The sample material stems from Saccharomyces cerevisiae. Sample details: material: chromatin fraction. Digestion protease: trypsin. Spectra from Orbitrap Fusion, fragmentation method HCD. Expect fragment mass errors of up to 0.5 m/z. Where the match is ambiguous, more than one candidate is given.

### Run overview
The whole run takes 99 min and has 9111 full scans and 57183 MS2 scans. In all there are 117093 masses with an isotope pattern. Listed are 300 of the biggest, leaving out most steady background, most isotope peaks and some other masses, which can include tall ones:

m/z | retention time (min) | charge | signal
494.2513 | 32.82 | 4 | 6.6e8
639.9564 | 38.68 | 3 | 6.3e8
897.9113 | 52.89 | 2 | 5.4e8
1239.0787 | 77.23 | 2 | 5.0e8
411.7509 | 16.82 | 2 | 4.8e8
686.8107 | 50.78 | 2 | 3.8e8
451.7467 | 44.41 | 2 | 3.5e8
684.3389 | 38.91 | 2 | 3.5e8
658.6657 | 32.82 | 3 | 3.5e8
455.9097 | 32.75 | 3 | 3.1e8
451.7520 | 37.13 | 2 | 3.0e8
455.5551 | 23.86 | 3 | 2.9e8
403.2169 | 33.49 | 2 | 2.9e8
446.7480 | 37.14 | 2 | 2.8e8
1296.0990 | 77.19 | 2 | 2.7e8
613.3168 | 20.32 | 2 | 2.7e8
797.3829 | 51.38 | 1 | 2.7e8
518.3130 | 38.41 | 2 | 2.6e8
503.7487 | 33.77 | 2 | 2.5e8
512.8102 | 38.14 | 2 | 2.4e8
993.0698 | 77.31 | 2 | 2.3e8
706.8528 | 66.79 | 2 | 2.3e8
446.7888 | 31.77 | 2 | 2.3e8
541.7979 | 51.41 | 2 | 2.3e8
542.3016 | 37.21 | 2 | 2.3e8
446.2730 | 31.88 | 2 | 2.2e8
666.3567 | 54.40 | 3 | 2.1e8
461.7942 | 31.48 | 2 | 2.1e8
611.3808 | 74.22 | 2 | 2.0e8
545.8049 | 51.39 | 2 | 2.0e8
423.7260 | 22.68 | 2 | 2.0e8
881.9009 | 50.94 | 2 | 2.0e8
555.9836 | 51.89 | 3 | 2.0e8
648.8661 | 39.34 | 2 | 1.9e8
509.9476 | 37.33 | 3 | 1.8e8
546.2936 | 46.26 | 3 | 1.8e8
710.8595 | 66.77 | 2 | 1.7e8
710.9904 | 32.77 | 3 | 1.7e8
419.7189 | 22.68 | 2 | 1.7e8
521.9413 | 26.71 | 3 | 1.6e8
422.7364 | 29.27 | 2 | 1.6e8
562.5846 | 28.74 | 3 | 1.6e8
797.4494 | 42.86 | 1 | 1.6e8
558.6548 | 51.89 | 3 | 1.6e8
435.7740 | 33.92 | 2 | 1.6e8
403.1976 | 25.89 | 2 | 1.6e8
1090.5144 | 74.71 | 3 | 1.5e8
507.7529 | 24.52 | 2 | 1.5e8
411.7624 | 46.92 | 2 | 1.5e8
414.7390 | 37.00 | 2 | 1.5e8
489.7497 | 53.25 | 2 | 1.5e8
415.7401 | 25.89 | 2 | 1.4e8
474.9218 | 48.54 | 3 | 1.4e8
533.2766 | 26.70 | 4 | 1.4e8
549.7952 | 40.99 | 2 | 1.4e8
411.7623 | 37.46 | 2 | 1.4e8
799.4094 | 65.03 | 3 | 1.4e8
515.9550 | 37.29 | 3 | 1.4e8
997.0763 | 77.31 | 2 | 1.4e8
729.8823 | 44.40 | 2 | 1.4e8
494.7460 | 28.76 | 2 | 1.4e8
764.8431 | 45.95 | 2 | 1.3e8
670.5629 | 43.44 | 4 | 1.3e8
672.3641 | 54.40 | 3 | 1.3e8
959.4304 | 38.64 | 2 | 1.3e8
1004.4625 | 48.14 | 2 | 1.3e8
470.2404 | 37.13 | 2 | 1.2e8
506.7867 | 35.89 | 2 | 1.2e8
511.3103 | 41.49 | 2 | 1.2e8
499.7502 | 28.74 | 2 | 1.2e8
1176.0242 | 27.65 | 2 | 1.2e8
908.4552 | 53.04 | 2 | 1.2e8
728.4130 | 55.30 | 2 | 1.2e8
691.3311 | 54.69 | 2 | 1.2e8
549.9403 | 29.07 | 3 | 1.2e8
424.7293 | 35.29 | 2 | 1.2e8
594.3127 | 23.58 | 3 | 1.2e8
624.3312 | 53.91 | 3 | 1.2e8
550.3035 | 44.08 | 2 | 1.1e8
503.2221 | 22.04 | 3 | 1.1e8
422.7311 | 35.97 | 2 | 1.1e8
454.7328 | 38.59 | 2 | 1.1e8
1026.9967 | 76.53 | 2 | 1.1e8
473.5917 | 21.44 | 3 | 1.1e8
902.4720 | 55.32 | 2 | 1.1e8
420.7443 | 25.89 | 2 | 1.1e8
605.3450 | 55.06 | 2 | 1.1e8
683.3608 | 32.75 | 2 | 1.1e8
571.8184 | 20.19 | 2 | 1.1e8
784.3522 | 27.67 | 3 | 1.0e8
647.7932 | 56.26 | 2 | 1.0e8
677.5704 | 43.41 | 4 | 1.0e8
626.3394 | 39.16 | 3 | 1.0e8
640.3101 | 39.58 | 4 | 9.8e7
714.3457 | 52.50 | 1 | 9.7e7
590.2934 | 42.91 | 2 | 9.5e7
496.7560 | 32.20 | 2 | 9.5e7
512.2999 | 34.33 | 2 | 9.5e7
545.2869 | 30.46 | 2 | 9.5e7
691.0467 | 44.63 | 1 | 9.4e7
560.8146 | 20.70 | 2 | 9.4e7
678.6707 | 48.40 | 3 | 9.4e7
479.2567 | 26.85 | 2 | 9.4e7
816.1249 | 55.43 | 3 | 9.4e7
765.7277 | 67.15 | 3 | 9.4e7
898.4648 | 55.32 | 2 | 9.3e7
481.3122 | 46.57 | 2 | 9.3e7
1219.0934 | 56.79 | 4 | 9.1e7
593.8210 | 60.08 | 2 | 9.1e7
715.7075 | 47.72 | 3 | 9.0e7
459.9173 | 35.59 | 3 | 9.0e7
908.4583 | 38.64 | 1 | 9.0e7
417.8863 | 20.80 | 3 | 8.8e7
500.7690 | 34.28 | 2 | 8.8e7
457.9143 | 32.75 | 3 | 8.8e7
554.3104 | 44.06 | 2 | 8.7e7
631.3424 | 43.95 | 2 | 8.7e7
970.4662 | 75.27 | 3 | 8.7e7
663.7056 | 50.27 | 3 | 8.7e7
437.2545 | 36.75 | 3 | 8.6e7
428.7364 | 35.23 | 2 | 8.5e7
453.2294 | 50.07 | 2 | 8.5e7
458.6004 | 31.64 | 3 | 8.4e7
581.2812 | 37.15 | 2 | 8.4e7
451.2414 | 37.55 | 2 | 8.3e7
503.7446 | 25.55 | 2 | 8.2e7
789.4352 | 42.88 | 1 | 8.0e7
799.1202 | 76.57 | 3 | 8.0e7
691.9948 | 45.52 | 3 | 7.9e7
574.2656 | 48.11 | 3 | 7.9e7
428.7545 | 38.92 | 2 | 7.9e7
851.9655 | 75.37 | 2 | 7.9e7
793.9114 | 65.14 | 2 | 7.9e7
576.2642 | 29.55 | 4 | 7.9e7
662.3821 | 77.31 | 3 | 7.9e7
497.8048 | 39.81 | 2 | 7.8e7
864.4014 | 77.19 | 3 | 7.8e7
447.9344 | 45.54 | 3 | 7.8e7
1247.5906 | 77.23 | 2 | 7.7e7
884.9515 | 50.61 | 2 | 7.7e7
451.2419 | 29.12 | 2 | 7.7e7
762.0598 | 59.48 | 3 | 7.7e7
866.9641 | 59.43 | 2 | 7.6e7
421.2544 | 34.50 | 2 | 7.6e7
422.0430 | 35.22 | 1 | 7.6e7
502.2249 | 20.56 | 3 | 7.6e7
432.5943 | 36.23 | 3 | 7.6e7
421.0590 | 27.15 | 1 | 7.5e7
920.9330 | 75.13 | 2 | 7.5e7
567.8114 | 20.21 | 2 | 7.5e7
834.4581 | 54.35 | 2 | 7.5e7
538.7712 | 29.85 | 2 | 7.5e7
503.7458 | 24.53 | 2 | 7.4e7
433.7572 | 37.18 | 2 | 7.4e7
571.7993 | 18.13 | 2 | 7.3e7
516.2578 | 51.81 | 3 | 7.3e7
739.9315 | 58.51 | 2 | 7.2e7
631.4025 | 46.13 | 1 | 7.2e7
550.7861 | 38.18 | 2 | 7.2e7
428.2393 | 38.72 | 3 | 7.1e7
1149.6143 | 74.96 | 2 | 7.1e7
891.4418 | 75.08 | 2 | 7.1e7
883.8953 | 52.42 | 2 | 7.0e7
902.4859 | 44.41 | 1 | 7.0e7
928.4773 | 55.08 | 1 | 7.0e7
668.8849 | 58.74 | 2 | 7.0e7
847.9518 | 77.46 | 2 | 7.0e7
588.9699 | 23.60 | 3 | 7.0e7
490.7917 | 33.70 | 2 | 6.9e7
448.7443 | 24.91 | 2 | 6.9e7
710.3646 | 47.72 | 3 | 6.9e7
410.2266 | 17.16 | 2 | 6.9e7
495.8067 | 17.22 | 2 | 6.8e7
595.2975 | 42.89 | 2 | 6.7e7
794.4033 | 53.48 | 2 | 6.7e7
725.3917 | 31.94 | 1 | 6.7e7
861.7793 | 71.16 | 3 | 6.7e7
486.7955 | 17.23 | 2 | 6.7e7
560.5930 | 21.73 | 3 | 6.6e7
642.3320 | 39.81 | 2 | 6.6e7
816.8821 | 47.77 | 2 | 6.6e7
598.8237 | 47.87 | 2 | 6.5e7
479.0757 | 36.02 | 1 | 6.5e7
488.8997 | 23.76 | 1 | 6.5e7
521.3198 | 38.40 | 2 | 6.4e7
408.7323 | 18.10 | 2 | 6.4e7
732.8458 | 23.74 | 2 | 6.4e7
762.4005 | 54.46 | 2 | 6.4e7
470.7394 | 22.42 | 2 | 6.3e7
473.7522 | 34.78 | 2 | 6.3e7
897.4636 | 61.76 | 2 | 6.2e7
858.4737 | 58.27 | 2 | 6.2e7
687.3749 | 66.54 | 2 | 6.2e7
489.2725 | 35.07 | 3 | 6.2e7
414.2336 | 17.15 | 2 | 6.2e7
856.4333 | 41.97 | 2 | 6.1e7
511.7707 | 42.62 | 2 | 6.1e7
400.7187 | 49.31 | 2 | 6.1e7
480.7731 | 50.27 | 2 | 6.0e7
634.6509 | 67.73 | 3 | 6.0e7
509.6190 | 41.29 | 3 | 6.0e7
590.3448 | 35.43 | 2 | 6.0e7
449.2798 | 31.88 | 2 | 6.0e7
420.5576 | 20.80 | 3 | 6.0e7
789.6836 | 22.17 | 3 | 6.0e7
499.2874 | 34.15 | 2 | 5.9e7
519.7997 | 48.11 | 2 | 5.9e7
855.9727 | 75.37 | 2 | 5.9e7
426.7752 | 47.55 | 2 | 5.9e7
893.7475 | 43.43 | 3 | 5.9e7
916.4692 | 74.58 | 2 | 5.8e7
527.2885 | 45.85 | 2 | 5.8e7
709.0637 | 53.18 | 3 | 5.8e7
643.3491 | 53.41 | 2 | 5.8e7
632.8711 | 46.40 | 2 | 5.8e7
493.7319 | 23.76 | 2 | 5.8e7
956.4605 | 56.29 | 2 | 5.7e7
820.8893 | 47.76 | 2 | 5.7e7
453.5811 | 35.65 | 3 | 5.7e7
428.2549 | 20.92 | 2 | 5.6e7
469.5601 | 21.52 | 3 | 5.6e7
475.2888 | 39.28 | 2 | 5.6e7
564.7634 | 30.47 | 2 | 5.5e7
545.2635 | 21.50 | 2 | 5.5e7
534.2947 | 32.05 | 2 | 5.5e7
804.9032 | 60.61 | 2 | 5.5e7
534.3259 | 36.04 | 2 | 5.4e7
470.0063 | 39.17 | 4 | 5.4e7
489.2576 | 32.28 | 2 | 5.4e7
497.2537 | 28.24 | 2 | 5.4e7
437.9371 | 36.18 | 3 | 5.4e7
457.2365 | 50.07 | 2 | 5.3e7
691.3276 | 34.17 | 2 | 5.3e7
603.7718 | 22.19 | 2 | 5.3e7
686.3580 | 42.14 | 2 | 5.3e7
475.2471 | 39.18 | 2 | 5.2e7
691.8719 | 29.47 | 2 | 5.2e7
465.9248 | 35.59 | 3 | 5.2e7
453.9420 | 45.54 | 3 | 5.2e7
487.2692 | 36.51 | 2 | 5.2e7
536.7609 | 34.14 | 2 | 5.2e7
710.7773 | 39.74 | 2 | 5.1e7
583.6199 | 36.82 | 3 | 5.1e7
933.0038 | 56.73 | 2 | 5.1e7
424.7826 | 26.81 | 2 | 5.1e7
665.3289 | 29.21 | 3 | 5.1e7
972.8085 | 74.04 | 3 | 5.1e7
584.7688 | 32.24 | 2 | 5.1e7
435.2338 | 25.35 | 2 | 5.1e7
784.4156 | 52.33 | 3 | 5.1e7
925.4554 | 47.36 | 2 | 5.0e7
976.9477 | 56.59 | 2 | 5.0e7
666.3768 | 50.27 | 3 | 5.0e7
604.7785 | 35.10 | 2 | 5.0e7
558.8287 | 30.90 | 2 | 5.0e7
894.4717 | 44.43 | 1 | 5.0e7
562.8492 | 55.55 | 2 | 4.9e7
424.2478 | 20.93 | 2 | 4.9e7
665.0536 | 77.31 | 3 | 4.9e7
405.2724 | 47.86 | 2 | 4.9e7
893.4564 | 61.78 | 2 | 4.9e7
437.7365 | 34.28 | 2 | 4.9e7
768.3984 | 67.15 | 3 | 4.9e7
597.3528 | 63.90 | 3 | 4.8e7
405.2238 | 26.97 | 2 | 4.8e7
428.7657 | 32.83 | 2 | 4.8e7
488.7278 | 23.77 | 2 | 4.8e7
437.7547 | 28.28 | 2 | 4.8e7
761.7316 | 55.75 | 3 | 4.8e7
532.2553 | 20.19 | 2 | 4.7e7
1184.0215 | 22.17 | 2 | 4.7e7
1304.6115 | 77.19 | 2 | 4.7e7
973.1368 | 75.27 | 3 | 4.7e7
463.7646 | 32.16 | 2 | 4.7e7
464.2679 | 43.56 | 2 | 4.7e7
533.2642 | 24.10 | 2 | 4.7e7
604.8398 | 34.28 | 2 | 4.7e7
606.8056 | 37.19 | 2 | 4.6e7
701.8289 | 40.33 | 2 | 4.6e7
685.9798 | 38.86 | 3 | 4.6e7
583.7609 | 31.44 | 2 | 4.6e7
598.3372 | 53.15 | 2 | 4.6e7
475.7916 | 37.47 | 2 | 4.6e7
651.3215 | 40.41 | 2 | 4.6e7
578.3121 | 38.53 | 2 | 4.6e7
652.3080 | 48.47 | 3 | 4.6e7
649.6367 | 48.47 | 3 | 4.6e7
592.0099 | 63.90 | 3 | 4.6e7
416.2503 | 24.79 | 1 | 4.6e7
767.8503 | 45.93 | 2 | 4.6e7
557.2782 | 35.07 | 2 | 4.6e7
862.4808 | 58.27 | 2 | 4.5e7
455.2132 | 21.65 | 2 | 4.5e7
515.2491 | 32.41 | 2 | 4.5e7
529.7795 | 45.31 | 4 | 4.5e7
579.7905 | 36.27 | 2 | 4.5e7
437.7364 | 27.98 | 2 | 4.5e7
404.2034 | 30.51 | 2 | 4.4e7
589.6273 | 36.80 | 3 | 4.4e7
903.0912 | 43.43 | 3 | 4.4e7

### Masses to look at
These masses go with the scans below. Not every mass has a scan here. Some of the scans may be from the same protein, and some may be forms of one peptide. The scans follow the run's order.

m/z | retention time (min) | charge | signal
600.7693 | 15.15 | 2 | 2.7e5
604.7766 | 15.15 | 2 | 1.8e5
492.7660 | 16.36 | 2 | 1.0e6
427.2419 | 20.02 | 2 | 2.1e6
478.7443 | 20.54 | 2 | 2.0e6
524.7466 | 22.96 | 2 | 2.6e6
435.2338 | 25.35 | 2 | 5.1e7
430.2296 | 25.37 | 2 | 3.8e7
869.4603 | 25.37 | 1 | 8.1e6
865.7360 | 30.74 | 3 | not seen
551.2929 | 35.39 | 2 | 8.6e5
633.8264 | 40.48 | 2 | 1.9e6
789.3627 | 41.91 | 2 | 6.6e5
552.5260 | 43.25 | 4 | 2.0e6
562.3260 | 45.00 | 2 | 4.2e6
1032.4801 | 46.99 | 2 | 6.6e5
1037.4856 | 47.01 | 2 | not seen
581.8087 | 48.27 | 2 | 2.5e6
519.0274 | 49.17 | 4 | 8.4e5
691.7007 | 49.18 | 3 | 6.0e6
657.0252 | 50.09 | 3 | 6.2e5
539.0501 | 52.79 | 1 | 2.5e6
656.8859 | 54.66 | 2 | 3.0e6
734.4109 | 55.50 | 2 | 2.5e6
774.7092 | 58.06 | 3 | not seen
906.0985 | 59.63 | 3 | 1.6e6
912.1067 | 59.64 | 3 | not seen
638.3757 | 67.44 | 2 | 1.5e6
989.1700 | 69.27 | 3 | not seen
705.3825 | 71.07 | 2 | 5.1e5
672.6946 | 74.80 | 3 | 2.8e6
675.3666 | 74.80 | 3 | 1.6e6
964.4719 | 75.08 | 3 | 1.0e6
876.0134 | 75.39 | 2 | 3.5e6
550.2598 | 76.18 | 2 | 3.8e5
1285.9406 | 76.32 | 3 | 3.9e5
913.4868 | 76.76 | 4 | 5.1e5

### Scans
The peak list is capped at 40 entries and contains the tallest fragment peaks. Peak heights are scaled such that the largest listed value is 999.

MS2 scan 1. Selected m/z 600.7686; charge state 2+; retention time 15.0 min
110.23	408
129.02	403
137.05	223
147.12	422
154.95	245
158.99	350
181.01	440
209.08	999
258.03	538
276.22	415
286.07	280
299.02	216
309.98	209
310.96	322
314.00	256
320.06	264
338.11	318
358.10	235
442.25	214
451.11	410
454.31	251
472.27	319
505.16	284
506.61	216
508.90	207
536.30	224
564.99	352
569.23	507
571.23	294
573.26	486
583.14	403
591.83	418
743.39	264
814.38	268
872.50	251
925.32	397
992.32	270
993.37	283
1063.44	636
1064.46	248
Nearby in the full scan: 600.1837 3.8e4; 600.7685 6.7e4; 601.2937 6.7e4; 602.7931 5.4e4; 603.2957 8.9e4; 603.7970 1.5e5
Peak labels:
147.12: y1
276.22: y2
505.16: y4
992.32: y8
1063.44: y9
209.08: b2
338.11: b3
451.11: b4
925.32: b8
129.02: y1-H2O
320.06: b3-H2O
181.01: a2
591.83: precursor-H2O 2+
1064.46: y9 M+1
Top hit: HAELNMNDEK
Confidence: high
Source protein: Transcription initiation factor TFIID subunit 1 (TAF1, P46677)

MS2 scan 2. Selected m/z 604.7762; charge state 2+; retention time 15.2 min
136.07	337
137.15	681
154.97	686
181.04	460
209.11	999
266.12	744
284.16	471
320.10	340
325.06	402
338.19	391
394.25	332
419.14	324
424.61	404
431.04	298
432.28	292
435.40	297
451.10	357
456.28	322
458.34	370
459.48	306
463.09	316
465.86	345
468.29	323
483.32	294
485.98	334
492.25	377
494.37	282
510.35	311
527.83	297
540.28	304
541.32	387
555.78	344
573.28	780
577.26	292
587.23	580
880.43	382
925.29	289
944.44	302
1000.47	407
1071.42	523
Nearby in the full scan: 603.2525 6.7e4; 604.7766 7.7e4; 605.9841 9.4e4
Against scan 1, the neutral mass is about 8.02 Da heavier. Shared peaks include scan 1's b2, b3, b4 and b8. Shifted by that mass: scan 1's y1 to 154.97, y2 to 284.16, y8 to 1000.47, y9 to 1071.42.
Peak labels:
154.97: y1
284.16: y2
1000.47: y8
1071.42: y9
209.11: b2
338.19: b3
451.10: b4
925.29: b8
137.15: y1-H2O
320.10: b3-H2O
181.04: a2
Top hit: HAELNMNDEK[Label:13C(6)15N(2)]
Confidence: high
Source protein: Transcription initiation factor TFIID subunit 1 (TAF1, P46677)

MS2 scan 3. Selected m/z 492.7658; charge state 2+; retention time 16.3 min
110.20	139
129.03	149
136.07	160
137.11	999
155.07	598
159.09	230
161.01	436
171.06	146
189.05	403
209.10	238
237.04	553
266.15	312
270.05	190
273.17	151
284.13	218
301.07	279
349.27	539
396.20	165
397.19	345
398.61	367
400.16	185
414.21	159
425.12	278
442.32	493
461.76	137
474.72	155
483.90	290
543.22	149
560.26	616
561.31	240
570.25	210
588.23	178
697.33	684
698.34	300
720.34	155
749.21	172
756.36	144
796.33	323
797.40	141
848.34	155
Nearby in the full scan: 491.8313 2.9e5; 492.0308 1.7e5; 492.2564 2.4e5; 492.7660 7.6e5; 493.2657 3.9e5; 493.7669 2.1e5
Peak labels:
155.07: y1
284.13: y2
397.19: y3
560.26: y4
697.33: y5
349.27: y5 2+
796.33: y6
398.61: y6 2+
442.32: y7 2+
189.05: b2
425.12: b4
588.23: b5
137.11: y1-H2O
266.15: y2-H2O
543.22: y4-NH3
171.06: b2-H2O
270.05: b3-H2O
570.25: b5-H2O
161.01: a2
483.90: precursor-H2O 2+
136.07: imm(Y)
561.31: y4 M+1
698.34: y5 M+1
797.40: y6 M+1
Top hit: TSVHYLEK[Label:13C(6)15N(2)]
Confidence: high
Source protein: Importin subunit beta-4 (KAP123, P40069)

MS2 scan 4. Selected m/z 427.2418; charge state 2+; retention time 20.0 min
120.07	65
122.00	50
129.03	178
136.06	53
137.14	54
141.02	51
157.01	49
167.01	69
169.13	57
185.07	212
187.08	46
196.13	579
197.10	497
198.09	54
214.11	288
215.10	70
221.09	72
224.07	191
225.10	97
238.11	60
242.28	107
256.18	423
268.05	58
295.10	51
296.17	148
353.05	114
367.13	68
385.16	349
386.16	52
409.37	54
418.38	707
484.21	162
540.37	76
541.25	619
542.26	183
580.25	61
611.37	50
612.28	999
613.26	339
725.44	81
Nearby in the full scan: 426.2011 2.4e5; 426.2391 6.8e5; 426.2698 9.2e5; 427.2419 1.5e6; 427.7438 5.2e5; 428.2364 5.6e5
Peak labels:
185.07: y1
256.18: y2
385.16: y3
484.21: y4
541.25: y5
612.28: y6
725.44: y7
167.01: y1-H2O
238.11: y2-H2O
367.13: y3-H2O
224.07: b2-H2O
295.10: b3-H2O
296.17: b3-NH3
353.05: b4-NH3
580.25: b6-H2O
214.11: a2
418.38: precursor-H2O 2+
386.16: y3 M+1
542.26: y5 M+1
613.26: y6 M+1
Top hit: QLAGVEAR[Label:13C(6)15N(4)]
Confidence: high
Source protein: Importin subunit beta-4 (KAP123, P40069)

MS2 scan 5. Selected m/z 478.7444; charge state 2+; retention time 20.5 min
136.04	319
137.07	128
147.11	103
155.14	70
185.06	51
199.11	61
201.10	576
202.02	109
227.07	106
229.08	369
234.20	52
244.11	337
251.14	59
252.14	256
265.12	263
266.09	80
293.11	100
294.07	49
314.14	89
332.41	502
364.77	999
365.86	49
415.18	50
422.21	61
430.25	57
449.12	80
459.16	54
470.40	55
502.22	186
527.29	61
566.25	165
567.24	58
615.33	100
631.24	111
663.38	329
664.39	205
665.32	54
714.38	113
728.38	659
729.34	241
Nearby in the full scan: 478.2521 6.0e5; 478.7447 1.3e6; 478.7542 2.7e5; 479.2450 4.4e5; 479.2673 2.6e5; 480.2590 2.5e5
Peak labels:
155.14: y1
252.14: y2
415.18: y3
502.22: y4
631.24: y5
728.38: y6
364.77: y6 2+
229.08: b2
234.20: y2-H2O
201.10: a2
136.04: imm(Y)
729.34: y6 M+1
Top hit: VEPESYPK[Label:13C(6)15N(2)]
Confidence: high
Source protein: Importin subunit beta-4 (KAP123, P40069)

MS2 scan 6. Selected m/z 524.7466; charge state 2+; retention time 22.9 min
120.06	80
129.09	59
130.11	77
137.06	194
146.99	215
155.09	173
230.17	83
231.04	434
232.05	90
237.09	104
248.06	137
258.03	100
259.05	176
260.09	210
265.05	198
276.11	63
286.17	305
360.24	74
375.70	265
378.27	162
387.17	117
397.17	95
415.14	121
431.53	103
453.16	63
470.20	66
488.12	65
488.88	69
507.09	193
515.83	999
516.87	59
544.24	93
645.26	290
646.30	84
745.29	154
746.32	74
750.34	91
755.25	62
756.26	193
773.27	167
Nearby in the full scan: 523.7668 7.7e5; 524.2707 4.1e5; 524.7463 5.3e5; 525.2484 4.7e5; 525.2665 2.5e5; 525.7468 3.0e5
Peak labels:
155.09: y1
286.17: y2
415.14: y3
544.24: y4
645.26: y5
773.27: y6
276.11: b2
137.06: y1-H2O
397.17: y3-H2O
755.25: y6-H2O
756.26: y6-NH3
378.27: y6-H2O 2+
258.03: b2-H2O
259.05: b2-NH3
387.17: b3-NH3
488.12: b4-NH3
745.29: b6-H2O
248.06: a2
515.83: precursor-H2O 2+
120.06: imm(F)
646.30: y5 M+1
Top hit: QFQTEEMK[Label:13C(6)15N(2)]
Confidence: high
Source protein: Importin subunit beta-4 (KAP123, P40069)

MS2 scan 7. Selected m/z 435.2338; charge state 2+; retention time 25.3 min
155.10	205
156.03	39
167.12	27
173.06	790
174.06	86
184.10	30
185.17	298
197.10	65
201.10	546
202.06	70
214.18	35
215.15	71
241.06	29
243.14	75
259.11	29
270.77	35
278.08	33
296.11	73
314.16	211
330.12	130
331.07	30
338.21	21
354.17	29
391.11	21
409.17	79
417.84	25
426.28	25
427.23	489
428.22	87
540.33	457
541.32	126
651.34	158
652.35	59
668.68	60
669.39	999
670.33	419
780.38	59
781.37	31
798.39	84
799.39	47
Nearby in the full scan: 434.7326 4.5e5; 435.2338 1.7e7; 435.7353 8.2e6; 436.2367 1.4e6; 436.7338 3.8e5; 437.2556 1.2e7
Peak labels:
185.17: y1
314.16: y2
427.23: y3
540.33: y4
270.77: y4 2+
669.39: y5
798.39: y6
201.10: b2
330.12: b3
167.12: y1-H2O
296.11: y2-H2O
409.17: y3-H2O
651.34: y5-H2O
780.38: y6-H2O
184.10: b2-NH3
173.06: a2
428.22: y3 M+1
541.32: y4 M+1
670.33: y5 M+1
799.39: y6 M+1
Top hit: AEEILER[Label:13C(6)15N(4)]
Confidence: high
Source protein: Large ribosomal subunit protein uL5A (RPL11A, P0C0W9) (or a close relative)

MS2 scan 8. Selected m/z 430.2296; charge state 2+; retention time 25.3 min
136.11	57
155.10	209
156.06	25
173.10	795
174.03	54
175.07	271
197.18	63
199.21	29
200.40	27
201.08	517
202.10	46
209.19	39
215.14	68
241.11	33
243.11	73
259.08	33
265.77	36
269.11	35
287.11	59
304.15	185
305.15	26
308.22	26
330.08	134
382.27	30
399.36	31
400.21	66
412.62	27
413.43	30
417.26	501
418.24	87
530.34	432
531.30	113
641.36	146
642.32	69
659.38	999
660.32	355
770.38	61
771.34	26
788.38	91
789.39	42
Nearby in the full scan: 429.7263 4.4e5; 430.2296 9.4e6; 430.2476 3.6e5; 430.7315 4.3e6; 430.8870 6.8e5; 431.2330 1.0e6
Compared with scan 7, the neutral mass is about 10.01 Da lighter. The peaks in common include scan 7's b2 and b3. Moved by the same mass, divided by the ion's charge: that scan's y1 to 175.07, y2 to 304.15, y3 to 417.26, y4 to 530.34, y4 2+ to 265.77.
Peak labels:
175.07: y1
304.15: y2
417.26: y3
530.34: y4
265.77: y4 2+
659.38: y5
788.38: y6
201.08: b2
330.08: b3
287.11: y2-NH3
400.21: y3-NH3
641.36: y5-H2O
770.38: y6-H2O
173.10: a2
418.24: y3 M+1
531.30: y4 M+1
660.32: y5 M+1
789.39: y6 M+1
Top hit: AEEILER
Confidence: high
Source protein: Large ribosomal subunit protein uL5A (RPL11A, P0C0W9) (or a close relative)

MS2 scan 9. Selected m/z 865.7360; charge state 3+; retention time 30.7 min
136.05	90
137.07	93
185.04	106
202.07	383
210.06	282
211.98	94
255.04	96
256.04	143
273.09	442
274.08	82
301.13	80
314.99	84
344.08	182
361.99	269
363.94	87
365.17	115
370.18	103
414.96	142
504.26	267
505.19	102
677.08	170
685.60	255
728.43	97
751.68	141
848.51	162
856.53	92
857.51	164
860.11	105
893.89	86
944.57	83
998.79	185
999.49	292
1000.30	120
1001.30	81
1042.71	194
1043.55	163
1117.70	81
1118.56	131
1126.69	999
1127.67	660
Peak labels:
370.18: y3
893.89: y17 2+
1042.71: y20 2+
1126.69: y22 2+
202.07: b2
273.09: b3
137.07: b3 2+
344.08: b4
1117.70: y22-H2O 2+
255.04: b3-H2O
256.04: b3-NH3
185.04: y1 or b2-NH3
Top hit: NSAAPASPLSNEHITSSTNSGSDANR[Label:13C(6)15N(4)]
Confidence: fairly high
Source protein: Target of rapamycin complex 1 subunit TCO89 (TCO89, Q08921)

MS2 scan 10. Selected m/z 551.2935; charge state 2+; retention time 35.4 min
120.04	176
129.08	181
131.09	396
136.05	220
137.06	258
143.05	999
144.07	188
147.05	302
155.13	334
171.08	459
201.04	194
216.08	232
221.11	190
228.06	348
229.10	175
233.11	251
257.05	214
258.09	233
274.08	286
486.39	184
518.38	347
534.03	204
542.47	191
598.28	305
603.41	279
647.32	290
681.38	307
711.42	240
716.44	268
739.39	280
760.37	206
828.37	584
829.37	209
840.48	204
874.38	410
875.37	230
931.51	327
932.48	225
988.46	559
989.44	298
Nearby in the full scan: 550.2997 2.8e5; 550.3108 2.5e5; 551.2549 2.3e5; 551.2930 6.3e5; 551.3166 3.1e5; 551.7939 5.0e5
Peak labels:
147.05: y1
518.38: y4
647.32: y5
760.37: y6
874.38: y7
988.46: y8
228.06: b2
129.08: y1-H2O
258.09: y2-H2O
542.47: precursor-H2O 2+
875.37: y7 M+1
989.44: y8 M+1
Top hit: INNLEELEK
Confidence: high
Source protein: Transcription initiation factor TFIID subunit 1 (TAF1, P46677)

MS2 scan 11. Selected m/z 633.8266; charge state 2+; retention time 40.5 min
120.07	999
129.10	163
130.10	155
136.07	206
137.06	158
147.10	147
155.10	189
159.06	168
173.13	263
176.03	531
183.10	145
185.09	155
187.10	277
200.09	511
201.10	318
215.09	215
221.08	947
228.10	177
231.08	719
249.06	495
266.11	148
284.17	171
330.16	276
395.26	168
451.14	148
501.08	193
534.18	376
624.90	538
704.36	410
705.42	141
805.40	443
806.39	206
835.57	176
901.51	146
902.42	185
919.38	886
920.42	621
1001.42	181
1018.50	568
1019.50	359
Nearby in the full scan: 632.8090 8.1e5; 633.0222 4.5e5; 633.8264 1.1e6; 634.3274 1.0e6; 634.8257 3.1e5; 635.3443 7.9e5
Peak labels:
155.10: y1
284.17: y2
534.18: y4
704.36: y6
805.40: y7
919.38: y8
1018.50: y9
249.06: b2
266.11: y2-H2O
901.51: y8-H2O
902.42: y8-NH3
1001.42: y9-NH3
231.08: b2-H2O
330.16: b3-H2O
221.08: a2
624.90: precursor-H2O 2+
136.07: imm(Y)
705.42: y6 M+1
806.39: y7 M+1
920.42: y8 M+1
1019.50: y9 M+1
Top hit: FTVNTGISYEK[Label:13C(6)15N(2)]
Confidence: high
Source protein: Importin subunit beta-4 (KAP123, P40069)

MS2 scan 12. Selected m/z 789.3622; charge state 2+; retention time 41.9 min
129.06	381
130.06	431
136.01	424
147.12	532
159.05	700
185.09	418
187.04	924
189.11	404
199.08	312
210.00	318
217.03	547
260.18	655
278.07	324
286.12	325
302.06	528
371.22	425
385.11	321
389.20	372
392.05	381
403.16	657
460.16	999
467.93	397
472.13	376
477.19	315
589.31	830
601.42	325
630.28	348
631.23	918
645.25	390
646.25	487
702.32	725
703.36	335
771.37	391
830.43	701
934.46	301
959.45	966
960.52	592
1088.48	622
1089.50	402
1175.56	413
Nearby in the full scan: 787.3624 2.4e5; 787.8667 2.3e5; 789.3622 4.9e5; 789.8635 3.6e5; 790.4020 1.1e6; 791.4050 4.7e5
Peak labels:
147.12: y1
260.18: y2
389.20: y3
460.16: y4
589.31: y5
702.32: y6
830.43: y7
959.45: y8
1088.48: y9
1175.56: y10
187.04: b2
302.06: b3
403.16: b4
129.06: y1-H2O
385.11: b4-H2O
472.13: b5-H2O
159.05: a2
703.36: y6 M+1
960.52: y8 M+1
1089.50: y9 M+1
Top hit: GEDTSEEQLEAEIK
Confidence: high
Source protein: PAB1-binding protein 2 (PBP2, P38151)

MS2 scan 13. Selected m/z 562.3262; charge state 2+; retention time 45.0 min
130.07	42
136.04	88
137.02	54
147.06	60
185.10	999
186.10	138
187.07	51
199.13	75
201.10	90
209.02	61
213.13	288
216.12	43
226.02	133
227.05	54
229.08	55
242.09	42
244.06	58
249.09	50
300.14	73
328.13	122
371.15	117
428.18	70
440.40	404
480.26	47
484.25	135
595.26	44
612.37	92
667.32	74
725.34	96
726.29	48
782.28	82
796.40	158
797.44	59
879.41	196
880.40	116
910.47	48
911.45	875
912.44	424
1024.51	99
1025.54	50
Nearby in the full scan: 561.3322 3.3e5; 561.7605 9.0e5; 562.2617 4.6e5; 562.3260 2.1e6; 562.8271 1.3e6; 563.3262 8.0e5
Peak labels:
371.15: y3
484.25: y4
612.37: y5
725.34: y6
796.40: y7
911.45: y8
1024.51: y9
213.13: b2
328.13: b3
595.26: y5-NH3
185.10: a2
300.14: a3
726.29: y6 M+1
797.44: y7 M+1
912.44: y8 M+1
1025.54: y9 M+1
Top hit: VIDALQLTDK[Label:13C(6)15N(2)]
Confidence: high
Source protein: Peroxiredoxin PRX1, mitochondrial (PRX1, P34227)

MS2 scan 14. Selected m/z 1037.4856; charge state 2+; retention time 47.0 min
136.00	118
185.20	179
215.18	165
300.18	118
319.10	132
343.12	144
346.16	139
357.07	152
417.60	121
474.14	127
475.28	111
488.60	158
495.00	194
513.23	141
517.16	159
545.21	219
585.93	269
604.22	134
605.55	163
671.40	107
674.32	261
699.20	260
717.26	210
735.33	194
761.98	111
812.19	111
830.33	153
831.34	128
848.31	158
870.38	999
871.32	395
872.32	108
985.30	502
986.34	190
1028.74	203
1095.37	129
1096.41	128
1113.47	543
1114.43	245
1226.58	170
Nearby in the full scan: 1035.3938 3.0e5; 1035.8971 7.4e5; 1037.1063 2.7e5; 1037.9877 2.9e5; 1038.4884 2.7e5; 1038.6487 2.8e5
Peak labels:
185.20: y1
545.21: y5
674.32: y6
870.38: y8
985.30: y9
1113.47: y10
1226.58: y11
735.33: b7
848.31: b8
300.18: b3-H2O
357.07: b4-H2O
517.16: b5-H2O
604.22: b6-H2O
717.26: b7-H2O
830.33: b8-H2O
1028.74: precursor-H2O 2+
871.32: y8 M+1
986.34: y9 M+1
1114.43: y10 M+1
Top hit: ESTGC[Carbamidomethyl]SIIIQDPVEGSSER[Label:13C(6)15N(4)]
Confidence: high
Source protein: PAB1-binding protein 2 (PBP2, P38151)

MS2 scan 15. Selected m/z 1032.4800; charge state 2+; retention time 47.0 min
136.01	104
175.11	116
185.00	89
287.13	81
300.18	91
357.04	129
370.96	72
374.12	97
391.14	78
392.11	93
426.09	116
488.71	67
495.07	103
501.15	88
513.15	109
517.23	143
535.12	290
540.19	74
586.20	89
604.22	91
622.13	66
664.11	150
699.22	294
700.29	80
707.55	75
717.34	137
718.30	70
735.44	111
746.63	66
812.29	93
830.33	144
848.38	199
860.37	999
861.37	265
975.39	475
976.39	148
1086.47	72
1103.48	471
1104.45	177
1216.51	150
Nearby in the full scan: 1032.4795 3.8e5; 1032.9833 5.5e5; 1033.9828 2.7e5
Against scan 14, the neutral mass is about 10.01 Da lighter. The peaks in common include scan 14's b7 and b8. Moved by the same mass: scan 14's y1 to 175.11, y6 to 664.11, y8 to 860.37, y9 to 975.39, y10 to 1103.48.
Peak labels:
175.11: y1
391.14: y3
664.11: y6
860.37: y8
975.39: y9
488.71: y9 2+
1103.48: y10
1216.51: y11
622.13: b6
735.44: b7
848.38: b8
287.13: y2-NH3
374.12: y3-NH3
1086.47: y10-NH3
300.18: b3-H2O
357.04: b4-H2O
604.22: b6-H2O
717.34: b7-H2O
830.33: b8-H2O
517.23: y5-H2O or b5-H2O
535.12: b5 or y5
718.30: b7-H2O M+1
861.37: y8 M+1
976.39: y9 M+1
1104.45: y10 M+1
Top hit: ESTGC[Carbamidomethyl]SIIIQDPVEGSSER
Confidence: high
Source protein: PAB1-binding protein 2 (PBP2, P38151)

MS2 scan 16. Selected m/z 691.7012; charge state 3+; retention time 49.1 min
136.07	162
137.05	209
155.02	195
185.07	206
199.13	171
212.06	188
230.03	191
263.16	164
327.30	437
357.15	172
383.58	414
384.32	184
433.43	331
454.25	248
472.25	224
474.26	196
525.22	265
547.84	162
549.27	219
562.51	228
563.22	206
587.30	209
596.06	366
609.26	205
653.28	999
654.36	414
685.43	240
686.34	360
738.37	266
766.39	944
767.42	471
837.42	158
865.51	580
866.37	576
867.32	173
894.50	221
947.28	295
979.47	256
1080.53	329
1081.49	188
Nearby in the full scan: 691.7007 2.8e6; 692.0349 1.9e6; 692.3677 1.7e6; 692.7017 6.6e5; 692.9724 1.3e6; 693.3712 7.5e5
Peak labels:
155.02: y1
357.15: y3
472.25: y4
609.26: y5
866.37: y7
979.47: y8
1080.53: y9
474.26: y12 3+
454.25: b4
525.22: b5
263.16: b5 2+
653.28: b6
766.39: b7
383.58: b7 2+
865.51: b8
433.43: b8 2+
547.84: b10 2+
894.50: b16 2+
137.05: y1-H2O
327.30: b6 2+ or a3
767.42: b7 M+1
867.32: y7 M+1
1081.49: y9 M+1
Top hit: R[Label:13C(6)15N(4)]STVAQLVQTLEQHDAMK[Label:13C(6)15N(2)]
Confidence: high
Source protein: ATP synthase subunit alpha, mitochondrial (ATP1, P07251)

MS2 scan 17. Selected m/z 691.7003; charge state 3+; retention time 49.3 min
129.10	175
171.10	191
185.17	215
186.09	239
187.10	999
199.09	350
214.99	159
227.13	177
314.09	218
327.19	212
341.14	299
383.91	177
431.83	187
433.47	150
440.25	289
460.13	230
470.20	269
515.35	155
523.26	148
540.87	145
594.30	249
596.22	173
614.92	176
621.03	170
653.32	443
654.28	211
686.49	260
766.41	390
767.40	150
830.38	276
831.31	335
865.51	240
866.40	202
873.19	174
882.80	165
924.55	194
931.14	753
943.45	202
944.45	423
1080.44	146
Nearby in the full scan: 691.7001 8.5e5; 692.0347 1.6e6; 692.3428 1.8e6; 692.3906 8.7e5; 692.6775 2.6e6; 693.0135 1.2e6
The same precursor as scan 16 and at about the same time. Shared peaks include that scan's b6, b7, b7 2+, b8, b8 2+ and y9.
Peak labels:
1080.44: y9
653.32: b6
766.41: b7
383.91: b7 2+
865.51: b8
433.47: b8 2+
327.19: a3 or b6 2+
540.87: y9 2+ or y14 3+
767.40: b7 M+1
Top hit: R[Label:13C(6)15N(4)]STVAQLVQTLEQHDAMK[Label:13C(6)15N(2)]
Confidence: low
Source protein: ATP synthase subunit alpha, mitochondrial (ATP1, P07251), if the peptide is right

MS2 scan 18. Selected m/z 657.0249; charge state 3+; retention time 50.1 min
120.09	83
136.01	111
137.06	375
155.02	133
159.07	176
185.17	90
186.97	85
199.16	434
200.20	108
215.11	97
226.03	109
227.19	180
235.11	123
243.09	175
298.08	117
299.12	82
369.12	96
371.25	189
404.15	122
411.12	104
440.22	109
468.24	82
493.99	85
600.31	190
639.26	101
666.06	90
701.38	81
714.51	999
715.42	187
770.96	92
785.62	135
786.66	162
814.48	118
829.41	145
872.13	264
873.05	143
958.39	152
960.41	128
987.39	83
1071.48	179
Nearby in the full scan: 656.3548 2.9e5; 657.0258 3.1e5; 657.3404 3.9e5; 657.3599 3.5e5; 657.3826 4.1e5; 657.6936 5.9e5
Peak labels:
960.41: y8
666.06: y12 2+
714.51: y13 2+
770.96: y14 2+
814.48: y15 2+
872.13: y16 2+
227.19: b2
639.26: b6
411.12: b4-H2O
199.16: a2
Top hit: LIDSLPGVDVSAEEQLRK
Confidence: fairly high
Source protein: Mediator of RNA polymerase II transcription subunit 21 (SRB7, P47822)

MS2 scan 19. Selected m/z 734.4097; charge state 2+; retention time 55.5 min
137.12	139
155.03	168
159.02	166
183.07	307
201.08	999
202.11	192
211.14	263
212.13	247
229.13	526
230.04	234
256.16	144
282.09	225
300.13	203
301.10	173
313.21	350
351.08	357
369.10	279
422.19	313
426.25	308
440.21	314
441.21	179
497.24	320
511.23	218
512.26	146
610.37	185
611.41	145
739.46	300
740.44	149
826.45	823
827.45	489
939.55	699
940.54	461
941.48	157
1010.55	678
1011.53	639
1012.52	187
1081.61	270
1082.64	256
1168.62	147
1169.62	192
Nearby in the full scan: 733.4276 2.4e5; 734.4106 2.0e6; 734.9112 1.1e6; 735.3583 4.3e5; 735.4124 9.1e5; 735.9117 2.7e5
Peak labels:
155.03: y1
256.16: y2
313.21: y3
426.25: y4
497.24: y5
610.37: y6
739.46: y7
826.45: y8
939.55: y9
1010.55: y10
1081.61: y11
1168.62: y12
229.13: b2
300.13: b3
137.12: y1-H2O
211.14: b2-H2O
282.09: b3-H2O
369.10: b4-H2O
440.21: b5-H2O
511.23: b6-H2O
201.08: a2
740.44: y7 M+1
827.45: y8 M+1
940.54: y9 M+1
Top hit: EVASAALSELALGTK[Label:13C(6)15N(2)]
Confidence: high
Source protein: Importin subunit beta-4 (KAP123, P40069)

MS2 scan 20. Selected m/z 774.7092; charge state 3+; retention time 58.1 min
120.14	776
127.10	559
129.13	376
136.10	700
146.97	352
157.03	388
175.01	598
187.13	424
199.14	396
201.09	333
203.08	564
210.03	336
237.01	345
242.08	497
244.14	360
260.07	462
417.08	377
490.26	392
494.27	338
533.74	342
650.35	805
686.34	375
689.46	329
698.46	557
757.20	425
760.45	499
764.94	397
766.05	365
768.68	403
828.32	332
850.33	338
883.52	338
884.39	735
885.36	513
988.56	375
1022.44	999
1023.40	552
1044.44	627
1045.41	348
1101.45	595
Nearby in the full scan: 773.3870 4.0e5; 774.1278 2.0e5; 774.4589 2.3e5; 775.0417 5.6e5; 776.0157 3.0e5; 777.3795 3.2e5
Peak labels:
146.97: y1
260.07: y2
494.27: y4
698.46: y6
884.39: y8
1044.44: y9
1101.45: y10
650.35: y12 2+
203.08: b2
850.33: b8
1022.44: b10
175.01: a2
768.68: precursor-H2O 3+
120.14: imm(F)
885.36: y8 M+1
1023.40: b10 M+1
1045.41: y9 M+1
Top hit: AMIQIHGVGDPTGC[Carbamidomethyl]GEGFSFLK isolated at M+1
Confidence: fairly high
Source protein: Transcription initiation factor TFIID subunit 1 (TAF1, P46677)

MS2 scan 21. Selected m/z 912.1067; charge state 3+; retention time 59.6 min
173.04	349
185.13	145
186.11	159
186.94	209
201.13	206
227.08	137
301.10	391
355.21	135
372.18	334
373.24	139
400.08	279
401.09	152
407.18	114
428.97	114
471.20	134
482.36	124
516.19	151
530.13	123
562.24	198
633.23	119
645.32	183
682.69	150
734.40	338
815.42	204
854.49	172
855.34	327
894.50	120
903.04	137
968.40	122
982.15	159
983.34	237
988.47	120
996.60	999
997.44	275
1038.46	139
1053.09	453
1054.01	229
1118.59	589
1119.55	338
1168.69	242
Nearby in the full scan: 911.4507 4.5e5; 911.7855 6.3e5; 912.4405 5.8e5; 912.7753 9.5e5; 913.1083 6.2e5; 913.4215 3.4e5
Peak labels:
185.13: y1
516.19: y4
645.32: y5
855.34: y7
983.34: y8
968.40: y16 2+
996.60: y17 2+
1053.09: y18 2+
1118.59: y19 2+
186.94: b2
301.10: b3
400.08: b4
894.50: y15-H2O 2+
471.20: a5
372.18: b7 2+ or a4
Top hit: GENVVMLGEVDIDK[Label:13C(6)15N(2)]EDQPLEAMER[Label:13C(6)15N(4)]
Confidence: high
Source protein: LSM1-LSM7 complex subunit LSM1 (LSM1, P47017)

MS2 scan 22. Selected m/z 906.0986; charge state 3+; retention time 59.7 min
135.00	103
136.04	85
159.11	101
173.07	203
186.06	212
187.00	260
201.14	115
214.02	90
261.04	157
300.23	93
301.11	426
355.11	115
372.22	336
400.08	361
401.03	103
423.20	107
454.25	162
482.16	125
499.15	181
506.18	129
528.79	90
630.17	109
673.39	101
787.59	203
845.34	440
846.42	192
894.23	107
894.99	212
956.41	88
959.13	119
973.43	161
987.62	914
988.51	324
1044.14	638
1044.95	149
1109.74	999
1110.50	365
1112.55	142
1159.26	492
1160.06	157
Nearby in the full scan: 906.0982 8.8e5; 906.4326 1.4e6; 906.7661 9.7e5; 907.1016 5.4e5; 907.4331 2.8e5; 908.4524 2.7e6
Against scan 21, this peptide measures about 18.02 Da lighter. The peaks in common include that scan's b2, b3 and b4. Moved by the same mass, divided by the ion's charge: that scan's y16 2+ to 959.13, y17 2+ to 987.62, y18 2+ to 1044.14, y19 2+ to 1109.74.
Peak labels:
506.18: y4
845.34: y7
423.20: y7 2+
973.43: y8
673.39: y11 2+
787.59: y13 2+
894.23: y15 2+
959.13: y16 2+
987.62: y17 2+
1044.14: y18 2+
1109.74: y19 2+
1159.26: y20 2+
187.00: b2
301.11: b3
400.08: b4
499.15: b5
630.17: b6
956.41: y8-NH3
482.16: b5-NH3
159.11: a2
372.22: b7 2+ or a4
401.03: b4 M+1
846.42: y7 M+1
Top hit: GENVVMLGEVDIDKEDQPLEAMER
Confidence: high
Source protein: LSM1-LSM7 complex subunit LSM1 (LSM1, P47017)

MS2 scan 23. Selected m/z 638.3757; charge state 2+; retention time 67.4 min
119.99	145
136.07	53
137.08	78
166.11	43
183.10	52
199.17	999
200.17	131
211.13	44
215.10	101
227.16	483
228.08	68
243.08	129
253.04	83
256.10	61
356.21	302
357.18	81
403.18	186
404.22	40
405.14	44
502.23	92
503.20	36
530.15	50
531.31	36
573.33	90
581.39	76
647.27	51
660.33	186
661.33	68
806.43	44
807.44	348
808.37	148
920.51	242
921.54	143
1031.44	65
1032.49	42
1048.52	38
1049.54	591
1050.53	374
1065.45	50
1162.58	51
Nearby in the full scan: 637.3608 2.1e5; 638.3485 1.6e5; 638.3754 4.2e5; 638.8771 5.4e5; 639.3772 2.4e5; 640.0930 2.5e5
Peak labels:
256.10: y2
403.18: y3
502.23: y4
573.33: y5
660.33: y6
807.44: y7
920.51: y8
1049.54: y9
1162.58: y10
227.16: b2
356.21: b3
137.08: y1-H2O
1031.44: y9-H2O
199.17: a2
119.99: imm(F)
357.18: b3 M+1
503.20: y4 M+1
661.33: y6 M+1
808.37: y7 M+1
921.54: y8 M+1
1050.53: y9 M+1
Top hit: IIEIFSAVFTK[Label:13C(6)15N(2)]
Confidence: high
Source protein: Importin subunit beta-4 (KAP123, P40069)

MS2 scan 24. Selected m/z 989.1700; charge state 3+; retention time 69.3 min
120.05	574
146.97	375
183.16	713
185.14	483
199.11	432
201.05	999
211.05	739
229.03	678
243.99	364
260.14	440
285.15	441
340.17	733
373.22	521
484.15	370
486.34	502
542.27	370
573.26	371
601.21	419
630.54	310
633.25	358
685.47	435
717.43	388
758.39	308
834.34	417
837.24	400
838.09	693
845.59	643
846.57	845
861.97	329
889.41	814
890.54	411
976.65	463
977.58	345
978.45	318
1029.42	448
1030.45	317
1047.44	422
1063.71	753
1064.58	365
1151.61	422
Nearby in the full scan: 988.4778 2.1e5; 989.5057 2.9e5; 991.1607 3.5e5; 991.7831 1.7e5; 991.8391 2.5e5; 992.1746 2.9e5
Peak labels:
146.97: y1
260.14: y2
373.22: y3
486.34: y4
685.47: y6
889.41: y8
976.65: y9
1063.71: y10
229.03: b2
1029.42: b9
211.05: b2-H2O
201.05: a2
120.05: imm(F)
890.54: y8 M+1
977.58: y9 M+1
1030.45: b9 M+1
1064.58: y10 M+1
Top hit: VESDNVTFHFVPLENSSSSGFAQLLIK
Confidence: fairly high
Source protein: Uncharacterized SVF1-like protein YLR225C (YLR225C, Q05948)

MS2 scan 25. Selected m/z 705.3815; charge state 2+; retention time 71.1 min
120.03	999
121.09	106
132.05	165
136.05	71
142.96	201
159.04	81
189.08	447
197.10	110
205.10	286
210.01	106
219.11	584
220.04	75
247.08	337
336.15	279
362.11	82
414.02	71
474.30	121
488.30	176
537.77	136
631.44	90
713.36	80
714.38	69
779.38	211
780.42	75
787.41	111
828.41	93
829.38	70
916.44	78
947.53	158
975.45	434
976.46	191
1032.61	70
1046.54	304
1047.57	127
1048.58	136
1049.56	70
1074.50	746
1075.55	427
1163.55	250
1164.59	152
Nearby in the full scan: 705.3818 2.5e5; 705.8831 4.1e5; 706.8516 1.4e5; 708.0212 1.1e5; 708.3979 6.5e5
Peak labels:
132.05: y1
189.08: y2
336.15: y3
631.44: y6
787.41: y7
1048.58: y9
1163.55: y10
247.08: b2
362.11: b3
779.38: b6
975.45: b8
488.30: b8 2+
1074.50: b9
537.77: b9 2+
916.44: y8-H2O
219.11: a2
1046.54: a9
120.03: imm(F)
780.42: b6 M+1
976.46: b8 M+1
1049.56: y9 M+1
1075.55: b9 M+1
1164.59: y10 M+1
Top hit: VFDNFRPVVFGL
Confidence: high
Source protein: Importin subunit beta-4 (KAP123, P40069)

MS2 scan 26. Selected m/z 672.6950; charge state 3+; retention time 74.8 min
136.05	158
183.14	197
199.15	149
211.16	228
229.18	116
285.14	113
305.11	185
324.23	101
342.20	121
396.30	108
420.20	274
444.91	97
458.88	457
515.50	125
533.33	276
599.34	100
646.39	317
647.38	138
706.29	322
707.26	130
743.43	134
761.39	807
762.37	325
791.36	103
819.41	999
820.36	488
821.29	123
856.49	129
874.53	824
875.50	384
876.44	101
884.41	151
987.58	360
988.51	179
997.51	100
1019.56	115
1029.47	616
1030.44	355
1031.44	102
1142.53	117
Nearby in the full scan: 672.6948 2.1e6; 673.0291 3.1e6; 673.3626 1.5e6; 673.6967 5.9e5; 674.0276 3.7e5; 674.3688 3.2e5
Peak labels:
305.11: y3
420.20: y4
533.33: y5
646.39: y6
761.39: y7
874.53: y8
987.58: y9
599.34: y11 2+
285.14: b2
706.29: b5
819.41: b6
458.88: b7 2+
1029.47: b8
515.50: b8 2+
1142.53: b9
743.43: y7-H2O
791.36: a6
856.49: b14 2+ or y8-H2O
136.05: imm(Y)
647.38: y6 M+1
707.26: b5 M+1
762.37: y7 M+1
820.36: b6 M+1
875.50: y8 M+1
988.51: y9 M+1
1030.44: b8 M+1
Top hit: FHEEYLPLIIDIIDSAK
Confidence: high
Source protein: Importin subunit beta-4 (KAP123, P40069)

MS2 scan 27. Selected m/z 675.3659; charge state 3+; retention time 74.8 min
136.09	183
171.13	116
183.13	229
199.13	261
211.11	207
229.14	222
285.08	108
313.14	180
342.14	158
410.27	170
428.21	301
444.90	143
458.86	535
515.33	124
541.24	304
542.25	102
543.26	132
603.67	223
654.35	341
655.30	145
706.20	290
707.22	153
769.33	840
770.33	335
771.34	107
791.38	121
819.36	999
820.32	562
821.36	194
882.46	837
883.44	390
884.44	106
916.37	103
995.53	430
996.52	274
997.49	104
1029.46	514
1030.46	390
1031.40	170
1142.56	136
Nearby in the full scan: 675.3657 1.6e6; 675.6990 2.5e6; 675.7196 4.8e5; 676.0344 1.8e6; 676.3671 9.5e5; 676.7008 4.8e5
Compared with scan 26, the neutral mass is about 8.01 Da heavier. Shared peaks include scan 26's b2, b5, b6, b7 2+, b8, b8 2+ and b9. Moved by the same mass: scan 26's y3 to 313.14, y4 to 428.21, y5 to 541.24, y6 to 654.35, y7 to 769.33.
Peak labels:
313.14: y3
428.21: y4
541.24: y5
654.35: y6
769.33: y7
882.46: y8
995.53: y9
603.67: y11 2+
285.08: b2
543.26: b4
706.20: b5
819.36: b6
410.27: b6 2+
916.37: b7
458.86: b7 2+
1029.46: b8
515.33: b8 2+
1142.56: b9
136.09: imm(Y)
542.25: y5 M+1
655.30: y6 M+1
707.22: b5 M+1
770.33: y7 M+1
820.32: b6 M+1
883.44: y8 M+1
996.52: y9 M+1
1030.46: b8 M+1
Top hit: FHEEYLPLIIDIIDSAK[Label:13C(6)15N(2)]
Confidence: high
Source protein: Importin subunit beta-4 (KAP123, P40069)

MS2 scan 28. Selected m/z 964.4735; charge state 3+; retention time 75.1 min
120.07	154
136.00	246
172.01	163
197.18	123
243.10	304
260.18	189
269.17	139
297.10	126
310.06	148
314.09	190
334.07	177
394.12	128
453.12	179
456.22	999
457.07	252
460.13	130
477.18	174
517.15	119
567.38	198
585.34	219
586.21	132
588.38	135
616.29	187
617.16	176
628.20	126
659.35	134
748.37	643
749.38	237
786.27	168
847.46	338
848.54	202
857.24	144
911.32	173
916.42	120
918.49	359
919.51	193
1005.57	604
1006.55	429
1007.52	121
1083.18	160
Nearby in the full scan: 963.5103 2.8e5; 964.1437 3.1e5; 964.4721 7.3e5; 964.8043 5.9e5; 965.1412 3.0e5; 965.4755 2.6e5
Peak labels:
260.18: y2
456.22: y4
585.34: y5
748.37: y6
847.46: y7
918.49: y8
1005.57: y9
172.01: b2
243.10: b3
314.09: b4
477.18: b5
916.42: b10
567.38: y5-H2O
297.10: b4-NH3
460.13: b5-NH3
517.15: b6-NH3
616.29: b7-NH3
786.27: b9-NH3
136.00: imm(Y)
457.07: y4 M+1
749.38: y6 M+1
848.54: y7 M+1
919.51: y8 M+1
1006.55: y9 M+1
Top hit: GNAAYGVGLLC[Carbamidomethyl]EYASMDISAVYEPVLK isolated at M+1
Confidence: high
Source protein: Importin subunit beta-4 (KAP123, P40069)

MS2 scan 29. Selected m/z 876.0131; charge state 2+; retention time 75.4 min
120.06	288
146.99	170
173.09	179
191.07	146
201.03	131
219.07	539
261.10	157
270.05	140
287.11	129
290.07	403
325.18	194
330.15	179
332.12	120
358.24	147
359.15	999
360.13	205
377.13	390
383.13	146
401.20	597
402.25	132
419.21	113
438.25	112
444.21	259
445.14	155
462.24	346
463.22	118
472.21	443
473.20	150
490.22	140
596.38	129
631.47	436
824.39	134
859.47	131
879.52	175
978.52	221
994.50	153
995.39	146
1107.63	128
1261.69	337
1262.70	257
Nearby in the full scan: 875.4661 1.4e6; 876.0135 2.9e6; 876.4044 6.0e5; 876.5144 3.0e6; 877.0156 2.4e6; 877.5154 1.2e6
Peak labels:
438.25: y4
879.52: y8
978.52: y9
1261.69: y12
631.47: y12 2+
219.07: b2
290.07: b3
377.13: b4
490.22: b5
201.03: b2-H2O
359.15: b4-H2O
472.21: b5-H2O
191.07: a2
462.24: a5
360.13: b4-H2O M+1
473.20: b5-H2O M+1
1262.70: y12 M+1
Top hit: FAASIPSVVNVLDAVIK[Label:13C(6)15N(2)]
Confidence: fairly high
Source protein: Importin subunit beta-4 (KAP123, P40069)

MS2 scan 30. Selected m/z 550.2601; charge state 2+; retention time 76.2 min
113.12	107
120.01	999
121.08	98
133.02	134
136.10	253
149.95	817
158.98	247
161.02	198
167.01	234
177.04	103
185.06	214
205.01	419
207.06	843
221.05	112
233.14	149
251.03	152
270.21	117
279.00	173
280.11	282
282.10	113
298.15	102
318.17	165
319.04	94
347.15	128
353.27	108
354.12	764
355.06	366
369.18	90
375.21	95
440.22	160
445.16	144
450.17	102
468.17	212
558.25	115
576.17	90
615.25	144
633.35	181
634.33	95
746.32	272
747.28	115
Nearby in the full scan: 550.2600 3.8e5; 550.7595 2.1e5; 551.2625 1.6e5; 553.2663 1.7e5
Peak labels:
149.95: y1
207.06: y2
354.12: y3
279.00: b2
576.17: b5
633.35: b6
746.32: b7
445.16: b4-H2O
558.25: b5-H2O
615.25: b6-H2O
251.03: a2
120.01: imm(F)
634.33: b6 M+1
747.28: b7 M+1
Top hit: YDPSIGIFGM
Confidence: high
Source protein: Large ribosomal subunit protein uL5A (RPL11A, P0C0W9) (or a close relative)

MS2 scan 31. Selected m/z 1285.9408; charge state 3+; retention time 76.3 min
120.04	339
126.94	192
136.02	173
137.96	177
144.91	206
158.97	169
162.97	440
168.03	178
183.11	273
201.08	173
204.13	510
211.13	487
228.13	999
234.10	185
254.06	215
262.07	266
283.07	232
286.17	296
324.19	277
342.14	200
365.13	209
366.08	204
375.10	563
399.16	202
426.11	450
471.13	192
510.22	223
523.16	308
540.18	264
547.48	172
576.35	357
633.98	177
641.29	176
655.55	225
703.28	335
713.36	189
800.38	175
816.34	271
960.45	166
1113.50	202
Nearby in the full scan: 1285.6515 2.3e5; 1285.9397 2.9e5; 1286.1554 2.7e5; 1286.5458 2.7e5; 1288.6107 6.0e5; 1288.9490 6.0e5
Peak labels:
365.13: y3
183.11: y3 2+
523.16: y5
262.07: y5 2+
1113.50: y10
655.55: y12 2+
228.13: b2
375.10: b3
816.34: b6
201.08: y2-NH3
211.13: b2-NH3
510.22: a4
120.04: imm(F)
136.02: imm(Y)
158.97: imm(W)
Top hit: INFYDYLGDSWGVLFSHPADFTPVC[Carbamidomethyl]TTEVSAFAK isolated at M+1
Confidence: low
Source protein: Peroxiredoxin PRX1, mitochondrial (PRX1, P34227), if the peptide is right

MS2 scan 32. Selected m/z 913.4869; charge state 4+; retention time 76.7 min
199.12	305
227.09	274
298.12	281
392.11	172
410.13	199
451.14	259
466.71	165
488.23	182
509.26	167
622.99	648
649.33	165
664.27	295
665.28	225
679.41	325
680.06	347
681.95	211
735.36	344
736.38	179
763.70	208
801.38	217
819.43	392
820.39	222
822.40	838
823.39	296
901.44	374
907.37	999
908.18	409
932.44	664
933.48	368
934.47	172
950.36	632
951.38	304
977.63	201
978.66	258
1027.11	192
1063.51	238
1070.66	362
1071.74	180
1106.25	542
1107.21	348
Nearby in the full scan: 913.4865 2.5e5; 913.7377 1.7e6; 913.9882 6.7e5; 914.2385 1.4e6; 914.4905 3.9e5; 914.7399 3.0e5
Peak labels:
451.14: y3
664.27: y5
735.36: y6
822.40: y7
950.36: y8
1063.51: y9
681.95: y12 2+
977.63: y17 2+
1027.11: y18 2+
1070.66: y19 2+
1106.25: y20 2+
907.37: y25 3+
227.09: b2
298.12: b3
819.43: b8
410.13: b8 2+
932.44: b9
801.38: b8-H2O
199.12: a2
488.23: a5
466.71: b9 2+ or y8-H2O 2+
736.38: y6 M+1
820.39: b8 M+1
823.39: y7 M+1
933.48: b9 M+1
951.38: y8 M+1
Top hit: LLAFASSELPPSQVASVIVEHIPAMLQSANVFER
Confidence: fairly high
Source protein: Importin subunit beta-4 (KAP123, P40069)

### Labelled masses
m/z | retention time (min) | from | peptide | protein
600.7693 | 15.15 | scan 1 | HAELNMNDEK | TAF1
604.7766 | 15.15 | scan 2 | HAELNMNDEK[Label:13C(6)15N(2)] | TAF1
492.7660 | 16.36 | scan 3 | TSVHYLEK[Label:13C(6)15N(2)] | KAP123
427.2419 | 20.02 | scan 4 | QLAGVEAR[Label:13C(6)15N(4)] | KAP123
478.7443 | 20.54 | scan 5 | VEPESYPK[Label:13C(6)15N(2)] | KAP123
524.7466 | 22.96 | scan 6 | QFQTEEMK[Label:13C(6)15N(2)] | KAP123
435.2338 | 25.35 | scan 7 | AEEILER[Label:13C(6)15N(4)] | RPL11A (or a close relative)
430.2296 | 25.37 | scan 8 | AEEILER | RPL11A (or a close relative)
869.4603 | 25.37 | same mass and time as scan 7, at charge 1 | AEEILER[Label:13C(6)15N(4)] | RPL11A (or a close relative)
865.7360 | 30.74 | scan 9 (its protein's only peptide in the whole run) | NSAAPASPLSNEHITSSTNSGSDANR[Label:13C(6)15N(4)] | TCO89 (rests on one peptide)
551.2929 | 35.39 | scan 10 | INNLEELEK | TAF1
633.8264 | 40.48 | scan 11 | FTVNTGISYEK[Label:13C(6)15N(2)] | KAP123
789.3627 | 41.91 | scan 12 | GEDTSEEQLEAEIK | PBP2
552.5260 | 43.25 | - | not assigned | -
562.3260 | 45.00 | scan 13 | VIDALQLTDK[Label:13C(6)15N(2)] | PRX1
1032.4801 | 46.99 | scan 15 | ESTGC[Carbamidomethyl]SIIIQDPVEGSSER | PBP2
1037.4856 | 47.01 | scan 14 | ESTGC[Carbamidomethyl]SIIIQDPVEGSSER[Label:13C(6)15N(4)] | PBP2
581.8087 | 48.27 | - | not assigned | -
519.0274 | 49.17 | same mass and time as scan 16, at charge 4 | R[Label:13C(6)15N(4)]STVAQLVQTLEQHDAMK[Label:13C(6)15N(2)] | ATP1
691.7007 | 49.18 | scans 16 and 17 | R[Label:13C(6)15N(4)]STVAQLVQTLEQHDAMK[Label:13C(6)15N(2)] | ATP1
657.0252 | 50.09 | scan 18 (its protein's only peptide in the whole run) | LIDSLPGVDVSAEEQLRK | SRB7 (rests on one peptide)
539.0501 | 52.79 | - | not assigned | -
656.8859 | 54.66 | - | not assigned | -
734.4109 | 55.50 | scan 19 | EVASAALSELALGTK[Label:13C(6)15N(2)] | KAP123
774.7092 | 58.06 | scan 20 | AMIQIHGVGDPTGC[Carbamidomethyl]GEGFSFLK isolated at M+1 | TAF1
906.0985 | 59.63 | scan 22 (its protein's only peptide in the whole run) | GENVVMLGEVDIDKEDQPLEAMER | LSM1 (rests on one peptide)
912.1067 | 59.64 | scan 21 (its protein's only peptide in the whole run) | GENVVMLGEVDIDK[Label:13C(6)15N(2)]EDQPLEAMER[Label:13C(6)15N(4)] | LSM1 (rests on one peptide)
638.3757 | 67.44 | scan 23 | IIEIFSAVFTK[Label:13C(6)15N(2)] | KAP123
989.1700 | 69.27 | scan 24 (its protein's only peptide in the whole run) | VESDNVTFHFVPLENSSSSGFAQLLIK | YLR225C (rests on one peptide)
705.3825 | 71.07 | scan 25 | VFDNFRPVVFGL | KAP123
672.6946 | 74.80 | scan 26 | FHEEYLPLIIDIIDSAK | KAP123
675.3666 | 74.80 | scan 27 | FHEEYLPLIIDIIDSAK[Label:13C(6)15N(2)] | KAP123
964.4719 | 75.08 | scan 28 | GNAAYGVGLLC[Carbamidomethyl]EYASMDISAVYEPVLK isolated at M+1 | KAP123
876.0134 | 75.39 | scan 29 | FAASIPSVVNVLDAVIK[Label:13C(6)15N(2)] | KAP123
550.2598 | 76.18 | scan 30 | YDPSIGIFGM | RPL11A (or a close relative)
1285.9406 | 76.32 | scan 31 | INFYDYLGDSWGVLFSHPADFTPVC[Carbamidomethyl]TTEVSAFAK isolated at M+1 (uncertain) | PRX1, if the peptide is right
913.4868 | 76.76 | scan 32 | LLAFASSELPPSQVASVIVEHIPAMLQSANVFER | KAP123

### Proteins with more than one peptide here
- Scans 1, 2, 10 and 20: 3 peptides of Transcription initiation factor TFIID subunit 1 (TAF1, P46677). These scans cover residues 394-403, 808-829 and 966-974 of its 1066 residues.
- Scans 3, 4, 5, 6, 11, 19, 23, 25, 26, 27, 28, 29 and 32: 12 peptides of Importin subunit beta-4 (KAP123, P40069). These scans cover residues 57-64, 208-224, 340-373, 435-451, 523-530, 656-681, 726-733, 860-871, 922-948, 1043-1053 and 1077-1084 of its 1113 residues.
- Scans 7, 8 and 30: 2 peptides of Large ribosomal subunit protein uL5A (RPL11A, P0C0W9). These scans cover residues 76-82 and 116-125 of its 174 residues. Each could also come from a close relative.
- Scans 12, 14 and 15: 2 peptides of PAB1-binding protein 2 (PBP2, P38151). These scans cover residues 29-42 and 358-376 of its 413 residues.